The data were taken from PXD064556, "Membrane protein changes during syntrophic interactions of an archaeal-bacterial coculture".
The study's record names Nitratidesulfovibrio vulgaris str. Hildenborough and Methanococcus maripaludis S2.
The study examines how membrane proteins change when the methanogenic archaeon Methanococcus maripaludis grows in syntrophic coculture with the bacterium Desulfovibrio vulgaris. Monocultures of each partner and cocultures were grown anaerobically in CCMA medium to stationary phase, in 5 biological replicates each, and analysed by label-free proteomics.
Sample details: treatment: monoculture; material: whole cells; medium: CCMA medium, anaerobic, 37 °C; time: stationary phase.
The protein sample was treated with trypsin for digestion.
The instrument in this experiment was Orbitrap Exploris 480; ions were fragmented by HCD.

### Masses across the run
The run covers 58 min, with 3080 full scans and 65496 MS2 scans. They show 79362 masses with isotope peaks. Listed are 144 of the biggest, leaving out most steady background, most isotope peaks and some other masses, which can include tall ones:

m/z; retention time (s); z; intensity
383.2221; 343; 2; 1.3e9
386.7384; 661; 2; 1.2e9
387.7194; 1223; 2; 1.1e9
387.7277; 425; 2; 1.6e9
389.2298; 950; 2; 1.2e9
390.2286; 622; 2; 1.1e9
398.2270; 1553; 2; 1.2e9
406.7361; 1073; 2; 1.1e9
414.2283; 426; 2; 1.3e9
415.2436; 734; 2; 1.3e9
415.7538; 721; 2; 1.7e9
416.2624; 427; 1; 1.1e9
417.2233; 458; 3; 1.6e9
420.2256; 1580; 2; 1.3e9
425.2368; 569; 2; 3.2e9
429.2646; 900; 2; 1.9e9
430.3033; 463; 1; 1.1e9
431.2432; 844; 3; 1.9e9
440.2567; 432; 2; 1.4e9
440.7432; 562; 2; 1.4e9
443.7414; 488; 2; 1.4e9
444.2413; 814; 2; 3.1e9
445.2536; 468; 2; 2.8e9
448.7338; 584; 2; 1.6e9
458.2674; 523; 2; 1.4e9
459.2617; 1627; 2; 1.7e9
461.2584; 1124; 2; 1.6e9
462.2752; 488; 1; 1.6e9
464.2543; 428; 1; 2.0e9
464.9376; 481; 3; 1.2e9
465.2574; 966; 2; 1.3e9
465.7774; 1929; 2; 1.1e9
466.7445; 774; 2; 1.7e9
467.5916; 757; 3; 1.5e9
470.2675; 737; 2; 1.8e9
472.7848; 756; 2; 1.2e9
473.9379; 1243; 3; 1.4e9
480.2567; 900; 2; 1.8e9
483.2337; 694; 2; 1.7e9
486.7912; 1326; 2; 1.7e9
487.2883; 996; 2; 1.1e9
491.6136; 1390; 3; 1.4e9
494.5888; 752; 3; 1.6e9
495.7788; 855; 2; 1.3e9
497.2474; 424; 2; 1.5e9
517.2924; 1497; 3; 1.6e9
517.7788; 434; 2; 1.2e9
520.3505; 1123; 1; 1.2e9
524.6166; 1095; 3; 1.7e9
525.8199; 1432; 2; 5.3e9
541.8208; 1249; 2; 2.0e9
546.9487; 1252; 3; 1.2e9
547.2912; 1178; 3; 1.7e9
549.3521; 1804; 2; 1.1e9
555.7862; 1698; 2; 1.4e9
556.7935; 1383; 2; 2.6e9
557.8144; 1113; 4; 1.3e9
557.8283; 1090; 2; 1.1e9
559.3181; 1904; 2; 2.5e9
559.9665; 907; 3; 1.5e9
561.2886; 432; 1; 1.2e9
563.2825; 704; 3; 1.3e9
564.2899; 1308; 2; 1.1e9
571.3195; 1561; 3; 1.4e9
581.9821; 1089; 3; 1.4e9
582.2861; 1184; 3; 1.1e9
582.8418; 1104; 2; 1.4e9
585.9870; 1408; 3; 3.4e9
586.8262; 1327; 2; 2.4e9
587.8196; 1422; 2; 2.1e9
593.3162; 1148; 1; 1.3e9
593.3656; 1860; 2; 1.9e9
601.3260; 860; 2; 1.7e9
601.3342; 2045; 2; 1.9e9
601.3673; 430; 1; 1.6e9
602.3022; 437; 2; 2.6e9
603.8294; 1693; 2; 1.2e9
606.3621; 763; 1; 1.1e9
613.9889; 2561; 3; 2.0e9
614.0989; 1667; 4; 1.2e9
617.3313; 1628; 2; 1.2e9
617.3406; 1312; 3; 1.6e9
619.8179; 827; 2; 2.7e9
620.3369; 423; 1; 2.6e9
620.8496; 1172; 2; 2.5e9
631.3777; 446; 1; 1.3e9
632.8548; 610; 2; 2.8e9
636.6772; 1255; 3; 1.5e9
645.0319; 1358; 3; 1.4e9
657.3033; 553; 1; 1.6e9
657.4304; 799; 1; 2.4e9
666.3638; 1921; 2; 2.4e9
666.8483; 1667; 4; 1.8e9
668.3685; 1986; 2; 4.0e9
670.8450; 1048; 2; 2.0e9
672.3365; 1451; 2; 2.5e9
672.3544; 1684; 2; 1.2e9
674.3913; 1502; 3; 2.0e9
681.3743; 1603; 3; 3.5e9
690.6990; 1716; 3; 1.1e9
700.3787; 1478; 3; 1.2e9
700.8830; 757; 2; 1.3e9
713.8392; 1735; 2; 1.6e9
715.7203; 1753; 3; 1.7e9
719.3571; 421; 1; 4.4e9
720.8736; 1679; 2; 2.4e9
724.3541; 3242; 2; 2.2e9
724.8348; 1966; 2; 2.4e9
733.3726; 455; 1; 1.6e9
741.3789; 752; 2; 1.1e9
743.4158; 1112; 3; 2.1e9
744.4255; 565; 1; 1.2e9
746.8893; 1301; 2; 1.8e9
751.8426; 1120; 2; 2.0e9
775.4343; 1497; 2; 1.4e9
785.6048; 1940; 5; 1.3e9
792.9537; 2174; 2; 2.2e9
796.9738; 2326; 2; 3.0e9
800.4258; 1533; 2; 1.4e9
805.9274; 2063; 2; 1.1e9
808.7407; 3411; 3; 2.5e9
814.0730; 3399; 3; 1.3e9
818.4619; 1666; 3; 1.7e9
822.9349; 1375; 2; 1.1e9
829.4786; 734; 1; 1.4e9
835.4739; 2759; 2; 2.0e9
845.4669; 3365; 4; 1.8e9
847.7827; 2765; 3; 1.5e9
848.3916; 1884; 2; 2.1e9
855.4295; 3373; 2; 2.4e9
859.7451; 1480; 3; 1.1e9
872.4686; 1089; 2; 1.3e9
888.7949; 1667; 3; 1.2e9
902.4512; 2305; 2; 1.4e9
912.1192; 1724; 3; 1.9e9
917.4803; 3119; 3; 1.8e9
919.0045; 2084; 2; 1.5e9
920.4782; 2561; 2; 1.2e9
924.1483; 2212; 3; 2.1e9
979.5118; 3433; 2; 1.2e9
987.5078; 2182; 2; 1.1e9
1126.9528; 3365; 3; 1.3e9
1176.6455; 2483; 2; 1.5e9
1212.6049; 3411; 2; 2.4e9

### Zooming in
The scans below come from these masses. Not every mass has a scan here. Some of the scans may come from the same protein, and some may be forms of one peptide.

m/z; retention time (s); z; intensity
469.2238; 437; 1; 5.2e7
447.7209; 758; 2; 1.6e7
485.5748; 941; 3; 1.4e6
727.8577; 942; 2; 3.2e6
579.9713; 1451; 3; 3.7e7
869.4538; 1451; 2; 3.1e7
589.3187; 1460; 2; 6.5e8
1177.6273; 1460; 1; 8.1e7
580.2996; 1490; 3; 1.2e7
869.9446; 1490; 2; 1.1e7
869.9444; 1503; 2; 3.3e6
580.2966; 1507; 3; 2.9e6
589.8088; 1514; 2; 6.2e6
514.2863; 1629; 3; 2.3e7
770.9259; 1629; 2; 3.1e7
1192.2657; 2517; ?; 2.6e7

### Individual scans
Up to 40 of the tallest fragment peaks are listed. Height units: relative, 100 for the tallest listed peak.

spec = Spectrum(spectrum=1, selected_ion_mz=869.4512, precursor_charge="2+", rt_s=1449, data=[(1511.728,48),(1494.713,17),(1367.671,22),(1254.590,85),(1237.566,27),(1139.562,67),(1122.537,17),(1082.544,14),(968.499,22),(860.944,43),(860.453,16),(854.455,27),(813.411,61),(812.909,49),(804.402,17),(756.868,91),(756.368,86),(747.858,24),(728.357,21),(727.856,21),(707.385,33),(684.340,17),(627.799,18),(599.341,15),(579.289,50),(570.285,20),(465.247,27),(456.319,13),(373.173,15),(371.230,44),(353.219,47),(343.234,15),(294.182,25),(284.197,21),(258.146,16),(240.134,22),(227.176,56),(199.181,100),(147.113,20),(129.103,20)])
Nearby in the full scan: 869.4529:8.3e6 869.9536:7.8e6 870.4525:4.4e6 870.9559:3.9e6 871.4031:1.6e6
Explained peaks:
m/z 147.113: y(1)
m/z 294.182: y(2)
m/z 465.247: y(4)
m/z 579.289: y(5)
m/z 707.385: y(6)
m/z 854.455: y(7)
m/z 968.499: y(8)
m/z 1082.544: y(9)
m/z 1139.562: y(10)
m/z 570.285: y(10)++
m/z 1254.590: y(11)
m/z 627.799: y(11)++
m/z 1367.671: y(12)
m/z 684.340: y(12)++
m/z 727.856: y(13)++
m/z 1511.728: y(14)
m/z 756.368: y(14)++
m/z 812.909: y(15)++
m/z 227.176: b(2)
m/z 284.197: b(3)
m/z 371.230: b(4)
m/z 599.341: b(6)
m/z 129.103: y(1)-H2O
m/z 1122.537: y(10)-NH3
m/z 1237.566: y(11)-NH3
m/z 1494.713: y(14)-NH3
m/z 747.858: y(14)-NH3++
m/z 804.402: y(15)-NH3++
m/z 353.219: b(4)-H2O
m/z 199.181: a(2)
m/z 343.234: a(4)
m/z 860.453: precursor-H2O++
m/z 860.944: precursor-NH3++
m/z 240.134: int LGS-H2O
m/z 258.146: int LGS
m/z 373.173: int GSID
m/z 728.357: y(13)++ isotope
m/z 756.868: y(14)++ isotope
m/z 813.411: y(15)++ isotope
Candidate peptides:
- ILGSIDGNNFKNGNFK - 0.99
From: Aspartate-semialdehyde dehydrogenase (asd, Q6LXG0)

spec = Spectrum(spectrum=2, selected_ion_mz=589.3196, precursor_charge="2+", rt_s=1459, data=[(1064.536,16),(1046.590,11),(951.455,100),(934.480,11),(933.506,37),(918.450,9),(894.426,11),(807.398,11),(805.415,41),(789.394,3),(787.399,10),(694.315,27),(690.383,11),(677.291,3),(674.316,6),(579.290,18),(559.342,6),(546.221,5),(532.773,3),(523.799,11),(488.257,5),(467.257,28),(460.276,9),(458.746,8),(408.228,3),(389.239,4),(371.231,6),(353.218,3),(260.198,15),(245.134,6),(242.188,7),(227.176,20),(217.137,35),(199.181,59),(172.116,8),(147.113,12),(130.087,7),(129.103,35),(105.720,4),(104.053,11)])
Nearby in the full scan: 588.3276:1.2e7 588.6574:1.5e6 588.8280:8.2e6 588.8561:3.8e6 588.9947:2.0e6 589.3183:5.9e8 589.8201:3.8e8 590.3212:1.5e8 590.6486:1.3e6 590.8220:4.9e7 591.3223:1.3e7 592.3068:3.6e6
Compared with scan 1, this peptide measures about 560.26 Da lighter. Recurring here: that scan's b(2), b(4) and y(1). Shifted by that mass: that scan's y(8) to 408.228 (y(3) here), y(10) to 579.290 (y(5) here), y(11) to 694.315 (y(6) here), y(12) to 807.398 (y(7) here), y(14) to 951.455 (y(9) here).
Explained peaks:
m/z 147.113: y(1)
m/z 408.228: y(3)
m/z 579.290: y(5)
m/z 694.315: y(6)
m/z 807.398: y(7)
m/z 894.426: y(8)
m/z 951.455: y(9)
m/z 1064.536: y(10)
m/z 532.773: y(10)++
m/z 227.176: b(2)
m/z 371.231: b(4)
m/z 129.103: y(1)-H2O
m/z 130.087: y(1)-NH3
m/z 677.291: y(6)-NH3
m/z 789.394: y(7)-H2O
m/z 353.218: b(4)-H2O
m/z 199.181: a(2)
Candidate peptides:
- ILGSIDGNNFK - 0.99
From: Aspartate-semialdehyde dehydrogenase (asd, Q6LXG0)
Probable co-eluting peptide: MLKDMVAEIK (2+, m/z 589.32): b(2) 245.134, y(2) 260.198, y(3) 389.239, y(4) 460.276, b(4) 488.257, y(5) 559.342, y(6) 690.383, y(7) 805.415, b(8) 918.450, y(8) 933.506, y(9) 1046.590

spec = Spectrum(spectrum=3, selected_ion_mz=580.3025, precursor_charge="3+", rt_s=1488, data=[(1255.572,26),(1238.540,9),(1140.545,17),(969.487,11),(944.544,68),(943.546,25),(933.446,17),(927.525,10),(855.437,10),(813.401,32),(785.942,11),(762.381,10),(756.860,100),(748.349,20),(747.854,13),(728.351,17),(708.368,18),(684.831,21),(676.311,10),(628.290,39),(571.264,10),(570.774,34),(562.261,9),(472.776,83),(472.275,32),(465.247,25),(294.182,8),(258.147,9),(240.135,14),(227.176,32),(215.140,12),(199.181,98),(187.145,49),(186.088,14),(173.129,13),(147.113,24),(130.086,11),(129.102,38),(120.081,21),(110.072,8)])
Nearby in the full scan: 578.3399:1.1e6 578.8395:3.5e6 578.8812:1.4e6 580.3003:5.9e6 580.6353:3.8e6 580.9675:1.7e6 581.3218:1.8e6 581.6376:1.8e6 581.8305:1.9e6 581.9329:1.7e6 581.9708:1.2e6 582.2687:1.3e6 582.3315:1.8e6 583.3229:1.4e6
Relative to scan 1, the neutral mass is about 1.00 Da heavier. Shared peaks include that scan's b(2), y(1), y(2) and y(4). Shifted by that mass, divided by the ion's charge: that scan's y(6) to 708.368, y(7) to 855.437, y(8) to 969.487, y(10) to 1140.545, y(10)++ to 570.774.
Explained peaks:
m/z 147.113: y(1)
m/z 294.182: y(2)
m/z 465.247: y(4)
m/z 708.368: y(6)
m/z 855.437: y(7)
m/z 969.487: y(8)
m/z 1140.545: y(10)
m/z 570.774: y(10)++
m/z 1255.572: y(11)
m/z 628.290: y(11)++
m/z 684.831: y(12)++
m/z 728.351: y(13)++
m/z 756.860: y(14)++
m/z 813.401: y(15)++
m/z 227.176: b(2)
m/z 129.102: y(1)-H2O
m/z 130.086: y(1)-NH3
m/z 562.261: y(10)-NH3++
m/z 1238.540: y(11)-NH3
m/z 747.854: y(14)-H2O++
m/z 748.349: y(14)-NH3++
m/z 199.181: a(2)
m/z 240.135: int LGS-H2O
m/z 258.147: int LGS
m/z 120.081: Imm-F
Candidate peptides:
- ILGSIDGNNFKN(deam)GNFK - 0.98
From: Aspartate-semialdehyde dehydrogenase (asd, Q6LXG0)

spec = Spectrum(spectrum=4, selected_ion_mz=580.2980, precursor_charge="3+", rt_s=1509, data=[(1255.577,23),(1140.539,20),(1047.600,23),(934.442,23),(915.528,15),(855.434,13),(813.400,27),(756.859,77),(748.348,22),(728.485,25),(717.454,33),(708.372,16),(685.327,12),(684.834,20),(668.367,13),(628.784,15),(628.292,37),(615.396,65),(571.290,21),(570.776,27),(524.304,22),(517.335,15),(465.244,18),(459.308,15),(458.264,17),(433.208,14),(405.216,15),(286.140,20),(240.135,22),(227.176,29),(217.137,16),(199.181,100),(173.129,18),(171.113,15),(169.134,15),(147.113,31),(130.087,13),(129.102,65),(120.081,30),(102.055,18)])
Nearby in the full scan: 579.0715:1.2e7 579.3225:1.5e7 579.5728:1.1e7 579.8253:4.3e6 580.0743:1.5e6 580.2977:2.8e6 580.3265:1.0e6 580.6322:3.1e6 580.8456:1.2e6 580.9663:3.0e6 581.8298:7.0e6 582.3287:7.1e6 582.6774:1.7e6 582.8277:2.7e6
The same precursor as scan 3 and at about the same time. Recurring here: that scan's y(7), y(10), y(10)++, y(11), y(11)++, y(12)++, y(14)++ and y(15)++.
Explained peaks:
m/z 147.113: y(1)
m/z 465.244: y(4)
m/z 708.372: y(6)
m/z 855.434: y(7)
m/z 1140.539: y(10)
m/z 570.776: y(10)++
m/z 1255.577: y(11)
m/z 628.292: y(11)++
m/z 684.834: y(12)++
m/z 756.859: y(14)++
m/z 813.400: y(15)++
m/z 227.176: b(2)
m/z 129.102: y(1)-H2O
m/z 130.087: y(1)-NH3
m/z 748.348: y(14)-NH3++
m/z 199.181: a(2)
m/z 171.113: int LG
m/z 286.140: int IDG
m/z 120.081: Imm-F
Candidate peptides:
- ILGSIDGNNFKN(deam)GNFK - 0.98
From: Aspartate-semialdehyde dehydrogenase (asd, Q6LXG0)

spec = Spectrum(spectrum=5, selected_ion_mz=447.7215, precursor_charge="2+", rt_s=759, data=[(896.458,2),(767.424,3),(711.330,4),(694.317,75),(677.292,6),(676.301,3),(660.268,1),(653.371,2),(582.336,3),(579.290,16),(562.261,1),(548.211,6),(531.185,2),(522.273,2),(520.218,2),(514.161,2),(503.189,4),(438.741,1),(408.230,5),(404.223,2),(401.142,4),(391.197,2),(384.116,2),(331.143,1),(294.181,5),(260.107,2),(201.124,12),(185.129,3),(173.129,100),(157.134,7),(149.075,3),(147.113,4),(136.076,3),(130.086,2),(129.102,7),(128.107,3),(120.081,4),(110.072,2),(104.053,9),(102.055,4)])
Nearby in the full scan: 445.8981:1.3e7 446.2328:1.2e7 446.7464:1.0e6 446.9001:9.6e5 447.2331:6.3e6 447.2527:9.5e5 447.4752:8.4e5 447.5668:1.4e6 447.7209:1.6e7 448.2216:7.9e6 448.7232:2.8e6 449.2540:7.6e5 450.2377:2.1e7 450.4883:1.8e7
Against scan 2, the neutral mass is about 283.20 Da lighter. Recurring here: scan 2's y(1), y(5) and y(6).
Explained peaks:
m/z 147.113: y(1)
m/z 294.181: y(2)
m/z 522.273: y(4)
m/z 579.290: y(5)
m/z 694.317: y(6)
m/z 201.124: b(2)
m/z 129.102: y(1)-H2O
m/z 130.086: y(1)-NH3
m/z 391.197: y(3)-NH3
m/z 562.261: y(5)-NH3
m/z 676.301: y(6)-H2O
m/z 677.292: y(6)-NH3
m/z 173.129: a(2)
m/z 401.142: int DGNN
m/z 120.081: Imm-F
Candidate peptides:
- SIDGNNFK - 0.99
From: Aspartate-semialdehyde dehydrogenase (asd, Q6LXG0)

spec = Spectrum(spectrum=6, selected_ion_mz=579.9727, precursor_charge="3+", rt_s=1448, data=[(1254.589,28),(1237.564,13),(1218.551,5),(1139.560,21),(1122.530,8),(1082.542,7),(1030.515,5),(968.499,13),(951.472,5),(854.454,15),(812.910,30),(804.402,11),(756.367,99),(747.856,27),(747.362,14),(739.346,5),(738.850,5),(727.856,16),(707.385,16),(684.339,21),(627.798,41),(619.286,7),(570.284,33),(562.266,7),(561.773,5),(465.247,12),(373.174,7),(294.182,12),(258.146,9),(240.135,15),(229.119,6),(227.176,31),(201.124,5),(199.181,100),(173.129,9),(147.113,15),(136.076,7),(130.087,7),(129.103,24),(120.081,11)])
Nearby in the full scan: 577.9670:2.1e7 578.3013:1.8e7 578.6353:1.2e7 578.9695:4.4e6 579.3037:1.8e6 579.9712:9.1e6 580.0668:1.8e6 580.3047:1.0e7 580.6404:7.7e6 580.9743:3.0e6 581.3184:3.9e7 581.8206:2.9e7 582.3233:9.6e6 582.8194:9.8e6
The same neutral mass as scan 1, in a different charge state and at about the same time. Recurring here: scan 1's y(10), y(10)++, y(11), y(11)++, y(12)++, y(13)++, y(14)++ and y(15)++.
Explained peaks:
m/z 147.113: y(1)
m/z 294.182: y(2)
m/z 465.247: y(4)
m/z 707.385: y(6)
m/z 854.454: y(7)
m/z 968.499: y(8)
m/z 1082.542: y(9)
m/z 1139.560: y(10)
m/z 570.284: y(10)++
m/z 1254.589: y(11)
m/z 627.798: y(11)++
m/z 684.339: y(12)++
m/z 727.856: y(13)++
m/z 756.367: y(14)++
m/z 812.910: y(15)++
m/z 227.176: b(2)
m/z 129.103: y(1)-H2O
m/z 130.087: y(1)-NH3
m/z 562.266: y(5)-NH3
m/z 951.472: y(8)-NH3
m/z 1122.530: y(10)-NH3
m/z 561.773: y(10)-NH3++
m/z 1237.564: y(11)-NH3
m/z 619.286: y(11)-NH3++
m/z 747.362: y(14)-H2O++
m/z 747.856: y(14)-NH3++
m/z 804.402: y(15)-NH3++
m/z 199.181: a(2)
m/z 173.129: int SI-CO
m/z 201.124: int SI
m/z 229.119: int ID
m/z 240.135: int LGS-H2O
m/z 258.146: int LGS
m/z 373.174: int GSID
m/z 120.081: Imm-F
Candidate peptides:
- ILGSIDGNNFKNGNFK - 0.99
From: Aspartate-semialdehyde dehydrogenase (asd, Q6LXG0)

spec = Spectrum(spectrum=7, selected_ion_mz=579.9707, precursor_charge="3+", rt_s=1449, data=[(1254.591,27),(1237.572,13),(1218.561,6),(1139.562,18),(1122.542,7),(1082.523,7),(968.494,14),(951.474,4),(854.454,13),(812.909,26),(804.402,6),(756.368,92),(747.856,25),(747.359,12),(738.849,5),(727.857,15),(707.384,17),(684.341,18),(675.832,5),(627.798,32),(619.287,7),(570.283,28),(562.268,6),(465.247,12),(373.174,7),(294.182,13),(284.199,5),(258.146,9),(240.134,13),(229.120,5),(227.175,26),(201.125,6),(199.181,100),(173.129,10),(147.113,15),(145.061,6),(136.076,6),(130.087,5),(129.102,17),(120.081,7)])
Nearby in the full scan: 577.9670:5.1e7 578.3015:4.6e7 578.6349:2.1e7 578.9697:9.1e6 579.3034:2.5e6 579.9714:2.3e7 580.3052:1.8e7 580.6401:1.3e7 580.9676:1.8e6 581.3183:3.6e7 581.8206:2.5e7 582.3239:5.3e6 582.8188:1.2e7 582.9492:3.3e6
The same neutral mass as scan 1, in a different charge state and at about the same time. Recurring here: that scan's y(10), y(10)++, y(11), y(11)++, y(12)++, y(13)++, y(14)++ and y(15)++.
Explained peaks:
m/z 147.113: y(1)
m/z 294.182: y(2)
m/z 465.247: y(4)
m/z 707.384: y(6)
m/z 854.454: y(7)
m/z 968.494: y(8)
m/z 1139.562: y(10)
m/z 570.283: y(10)++
m/z 1254.591: y(11)
m/z 627.798: y(11)++
m/z 684.341: y(12)++
m/z 727.857: y(13)++
m/z 756.368: y(14)++
m/z 812.909: y(15)++
m/z 227.175: b(2)
m/z 284.199: b(3)
m/z 129.102: y(1)-H2O
m/z 130.087: y(1)-NH3
m/z 562.268: y(5)-NH3
m/z 951.474: y(8)-NH3
m/z 1122.542: y(10)-NH3
m/z 1237.572: y(11)-NH3
m/z 619.287: y(11)-NH3++
m/z 675.832: y(12)-NH3++
m/z 747.359: y(14)-H2O++
m/z 747.856: y(14)-NH3++
m/z 804.402: y(15)-NH3++
m/z 199.181: a(2)
m/z 145.061: int GS
m/z 173.129: int SI-CO
m/z 201.125: int SI
m/z 229.120: int ID
m/z 240.134: int LGS-H2O
m/z 258.146: int LGS
m/z 373.174: int GSID
m/z 120.081: Imm-F
Candidate peptides:
- ILGSIDGNNFKNGNFK - 0.99
From: Aspartate-semialdehyde dehydrogenase (asd, Q6LXG0)

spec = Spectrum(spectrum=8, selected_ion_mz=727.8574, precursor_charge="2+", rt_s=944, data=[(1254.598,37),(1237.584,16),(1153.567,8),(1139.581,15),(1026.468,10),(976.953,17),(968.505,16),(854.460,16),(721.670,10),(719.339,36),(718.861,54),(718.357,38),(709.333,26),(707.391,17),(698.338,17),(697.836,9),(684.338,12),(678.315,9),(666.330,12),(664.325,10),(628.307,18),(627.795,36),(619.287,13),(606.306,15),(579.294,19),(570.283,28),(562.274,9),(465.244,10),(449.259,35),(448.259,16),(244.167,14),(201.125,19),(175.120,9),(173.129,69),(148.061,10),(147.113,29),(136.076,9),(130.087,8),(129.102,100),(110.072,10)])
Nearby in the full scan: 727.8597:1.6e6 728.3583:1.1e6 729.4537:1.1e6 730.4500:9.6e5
Compared with scan 1, this peptide measures about 283.19 Da lighter. Recurring here: that scan's y(6), y(7), y(8), y(10), y(10)++, y(11), y(11)++ and y(12)++.
Explained peaks:
m/z 147.113: y(1)
m/z 465.244: y(4)
m/z 579.294: y(5)
m/z 707.391: y(6)
m/z 854.460: y(7)
m/z 968.505: y(8)
m/z 1139.581: y(10)
m/z 570.283: y(10)++
m/z 1254.598: y(11)
m/z 627.795: y(11)++
m/z 684.338: y(12)++
m/z 201.125: b(2)
m/z 129.102: y(1)-H2O
m/z 130.087: y(1)-NH3
m/z 562.274: y(5)-NH3
m/z 1237.584: y(11)-NH3
m/z 619.287: y(11)-NH3++
m/z 173.129: a(2)
m/z 718.861: precursor-H2O++
m/z 719.339: precursor-NH3++
Candidate peptides:
- SIDGNNFKNGNFK - 0.99
From: Aspartate-semialdehyde dehydrogenase (asd, Q6LXG0)

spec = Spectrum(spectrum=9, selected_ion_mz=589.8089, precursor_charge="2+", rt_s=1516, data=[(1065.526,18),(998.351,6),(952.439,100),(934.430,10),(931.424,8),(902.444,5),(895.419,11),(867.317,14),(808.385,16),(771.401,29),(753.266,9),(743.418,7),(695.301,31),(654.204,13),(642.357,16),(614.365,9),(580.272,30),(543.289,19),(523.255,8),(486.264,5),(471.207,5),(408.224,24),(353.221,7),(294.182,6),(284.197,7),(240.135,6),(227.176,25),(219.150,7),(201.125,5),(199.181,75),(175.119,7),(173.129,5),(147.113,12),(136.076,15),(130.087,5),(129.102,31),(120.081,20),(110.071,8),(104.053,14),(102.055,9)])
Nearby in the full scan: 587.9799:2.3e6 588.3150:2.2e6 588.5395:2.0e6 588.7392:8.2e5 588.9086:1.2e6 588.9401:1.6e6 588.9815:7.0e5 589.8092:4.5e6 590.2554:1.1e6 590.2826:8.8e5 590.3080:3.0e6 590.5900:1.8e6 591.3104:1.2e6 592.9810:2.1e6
Against scan 2, the neutral mass is about 0.98 Da heavier. The peaks in common include that scan's b(2), y(1) and y(3). Shifted by that mass: that scan's y(5) to 580.272, y(6) to 695.301, y(7) to 808.385, y(8) to 895.419, y(9) to 952.439.
Explained peaks:
m/z 147.113: y(1)
m/z 294.182: y(2)
m/z 408.224: y(3)
m/z 523.255: y(4)
m/z 580.272: y(5)
m/z 695.301: y(6)
m/z 808.385: y(7)
m/z 895.419: y(8)
m/z 952.439: y(9)
m/z 1065.526: y(10)
m/z 227.176: b(2)
m/z 284.197: b(3)
m/z 129.102: y(1)-H2O
m/z 130.087: y(1)-NH3
m/z 934.430: y(9)-H2O
m/z 353.221: b(4)-H2O
m/z 199.181: a(2)
m/z 173.129: int SI-CO
m/z 201.125: int SI
m/z 120.081: Imm-F
Candidate peptides:
- ILGSIDGN(deam)NFK - 0.95
From: Aspartate-semialdehyde dehydrogenase (asd, Q6LXG0)

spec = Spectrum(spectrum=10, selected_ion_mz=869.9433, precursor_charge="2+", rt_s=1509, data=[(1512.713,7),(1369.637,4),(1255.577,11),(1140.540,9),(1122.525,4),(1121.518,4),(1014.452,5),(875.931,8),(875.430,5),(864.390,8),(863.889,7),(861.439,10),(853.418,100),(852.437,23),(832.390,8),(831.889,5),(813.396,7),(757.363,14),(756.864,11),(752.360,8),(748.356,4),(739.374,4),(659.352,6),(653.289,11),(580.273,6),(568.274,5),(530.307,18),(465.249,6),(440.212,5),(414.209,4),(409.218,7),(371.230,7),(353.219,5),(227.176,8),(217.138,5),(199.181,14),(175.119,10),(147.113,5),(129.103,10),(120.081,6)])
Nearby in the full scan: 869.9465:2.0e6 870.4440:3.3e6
The same neutral mass as scan 4, in a different charge state and at about the same time. Recurring here: scan 4's b(2), y(1), y(4), y(10), y(11), y(14)++ and y(15)++.
Explained peaks:
m/z 147.113: y(1)
m/z 465.249: y(4)
m/z 580.273: y(5)
m/z 1140.540: y(10)
m/z 1255.577: y(11)
m/z 1512.713: y(14)
m/z 756.864: y(14)++
m/z 813.396: y(15)++
m/z 227.176: b(2)
m/z 371.230: b(4)
m/z 129.103: y(1)-H2O
m/z 748.356: y(14)-NH3++
m/z 353.219: b(4)-H2O
m/z 199.181: a(2)
m/z 861.439: precursor-NH3++
m/z 120.081: Imm-F
m/z 757.363: y(14)++ isotope
Candidate peptides:
- ILGSIDGNNFKN(deam)GNFK - 0.98
From: Aspartate-semialdehyde dehydrogenase (asd, Q6LXG0)

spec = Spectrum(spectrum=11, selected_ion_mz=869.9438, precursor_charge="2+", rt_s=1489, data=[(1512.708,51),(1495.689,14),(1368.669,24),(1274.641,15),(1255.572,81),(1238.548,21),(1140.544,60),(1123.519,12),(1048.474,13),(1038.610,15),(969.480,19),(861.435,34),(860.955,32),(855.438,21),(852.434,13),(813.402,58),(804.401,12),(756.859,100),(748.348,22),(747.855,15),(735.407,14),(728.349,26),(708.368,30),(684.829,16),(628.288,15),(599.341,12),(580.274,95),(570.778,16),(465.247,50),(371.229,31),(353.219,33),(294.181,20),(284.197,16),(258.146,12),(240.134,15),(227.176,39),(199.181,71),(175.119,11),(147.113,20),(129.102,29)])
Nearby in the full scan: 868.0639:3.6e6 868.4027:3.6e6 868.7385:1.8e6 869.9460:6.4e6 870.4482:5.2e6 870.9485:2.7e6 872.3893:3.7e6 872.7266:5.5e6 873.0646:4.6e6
Same neutral mass as scan 4, in a different charge state and at about the same time. Shared peaks include that scan's y(7), y(10), y(10)++, y(11), y(11)++, y(12)++, y(14)++ and y(15)++.
Explained peaks:
m/z 147.113: y(1)
m/z 294.181: y(2)
m/z 465.247: y(4)
m/z 580.274: y(5)
m/z 708.368: y(6)
m/z 855.438: y(7)
m/z 969.480: y(8)
m/z 1140.544: y(10)
m/z 570.778: y(10)++
m/z 1255.572: y(11)
m/z 628.288: y(11)++
m/z 684.829: y(12)++
m/z 728.349: y(13)++
m/z 1512.708: y(14)
m/z 756.859: y(14)++
m/z 813.402: y(15)++
m/z 227.176: b(2)
m/z 284.197: b(3)
m/z 371.229: b(4)
m/z 599.341: b(6)
m/z 1274.641: b(12)
m/z 129.102: y(1)-H2O
m/z 1123.519: y(10)-NH3
m/z 1238.548: y(11)-NH3
m/z 1495.689: y(14)-NH3
m/z 747.855: y(14)-H2O++
m/z 748.348: y(14)-NH3++
m/z 804.401: y(15)-H2O++
m/z 353.219: b(4)-H2O
m/z 199.181: a(2)
m/z 861.435: precursor-NH3++
m/z 240.134: int LGS-H2O
m/z 258.146: int LGS
Candidate peptides:
- ILGSIDGNNFKN(deam)GNFK - 0.99
From: Aspartate-semialdehyde dehydrogenase (asd, Q6LXG0)

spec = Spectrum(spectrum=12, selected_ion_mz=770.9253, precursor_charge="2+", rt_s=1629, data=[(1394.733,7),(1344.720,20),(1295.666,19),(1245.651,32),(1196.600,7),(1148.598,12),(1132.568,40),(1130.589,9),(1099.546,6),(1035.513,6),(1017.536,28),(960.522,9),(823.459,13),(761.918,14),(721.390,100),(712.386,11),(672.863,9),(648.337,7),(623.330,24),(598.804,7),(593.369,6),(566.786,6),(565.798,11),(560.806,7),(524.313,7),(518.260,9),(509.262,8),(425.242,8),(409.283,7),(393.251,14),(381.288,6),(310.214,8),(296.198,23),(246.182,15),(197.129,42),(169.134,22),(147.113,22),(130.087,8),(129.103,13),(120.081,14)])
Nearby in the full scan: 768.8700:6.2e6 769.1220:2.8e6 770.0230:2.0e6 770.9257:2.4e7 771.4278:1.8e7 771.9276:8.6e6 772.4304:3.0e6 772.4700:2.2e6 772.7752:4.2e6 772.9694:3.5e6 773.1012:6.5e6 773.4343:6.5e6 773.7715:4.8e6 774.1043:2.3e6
Explained peaks:
m/z 147.113: y(1)
m/z 246.182: y(2)
m/z 393.251: y(3)
m/z 593.369: y(5)
m/z 823.459: y(7)
m/z 960.522: y(8)
m/z 1017.536: y(9)
m/z 1132.568: y(10)
m/z 566.786: y(10)++
m/z 1245.651: y(11)
m/z 623.330: y(11)++
m/z 1344.720: y(12)
m/z 672.863: y(12)++
m/z 721.390: y(13)++
m/z 197.129: b(2)
m/z 296.198: b(3)
m/z 409.283: b(4)
m/z 524.313: b(5)
m/z 1035.513: b(10)
m/z 518.260: b(10)++
m/z 1148.598: b(11)
m/z 1295.666: b(12)
m/z 648.337: b(12)++
m/z 1394.733: b(13)
m/z 129.103: y(1)-H2O
m/z 130.087: y(1)-NH3
m/z 712.386: y(13)-H2O++
m/z 1130.589: b(11)-H2O
m/z 565.798: b(11)-H2O++
m/z 169.134: a(2)
m/z 381.288: a(4)
m/z 761.918: precursor-H2O++
m/z 310.214: int PVI
m/z 425.242: int PVID
m/z 120.081: Imm-F
Candidate peptides:
- VPVIDGHTESIFVK - 0.99
From: Aspartate-semialdehyde dehydrogenase (asd, Q6LXG0)

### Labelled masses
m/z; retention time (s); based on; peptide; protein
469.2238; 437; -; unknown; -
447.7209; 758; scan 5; SIDGNNFK; asd
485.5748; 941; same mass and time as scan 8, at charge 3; SIDGNNFKNGNFK; asd
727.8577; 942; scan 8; SIDGNNFKNGNFK; asd
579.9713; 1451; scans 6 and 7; ILGSIDGNNFKNGNFK; asd
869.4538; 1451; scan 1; ILGSIDGNNFKNGNFK; asd
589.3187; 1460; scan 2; ILGSIDGNNFK; asd
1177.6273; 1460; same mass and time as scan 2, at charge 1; ILGSIDGNNFK; asd
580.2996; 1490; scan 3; ILGSIDGNNFKN(deam)GNFK; asd
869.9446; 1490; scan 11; ILGSIDGNNFKN(deam)GNFK; asd
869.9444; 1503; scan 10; ILGSIDGNNFKN(deam)GNFK; asd
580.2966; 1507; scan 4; ILGSIDGNNFKN(deam)GNFK; asd
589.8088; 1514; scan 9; ILGSIDGN(deam)NFK; asd
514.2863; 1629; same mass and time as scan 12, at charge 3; VPVIDGHTESIFVK; asd
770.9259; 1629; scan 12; VPVIDGHTESIFVK; asd
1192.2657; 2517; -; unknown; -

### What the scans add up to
- Scans 1, 2, 3, 4, 5, 6, 7, 8, 9, 10, 11 and 12: 5 peptides of Aspartate-semialdehyde dehydrogenase (asd, Q6LXG0). These scans cover residues 215-230 and 238-251 of its 348 residues.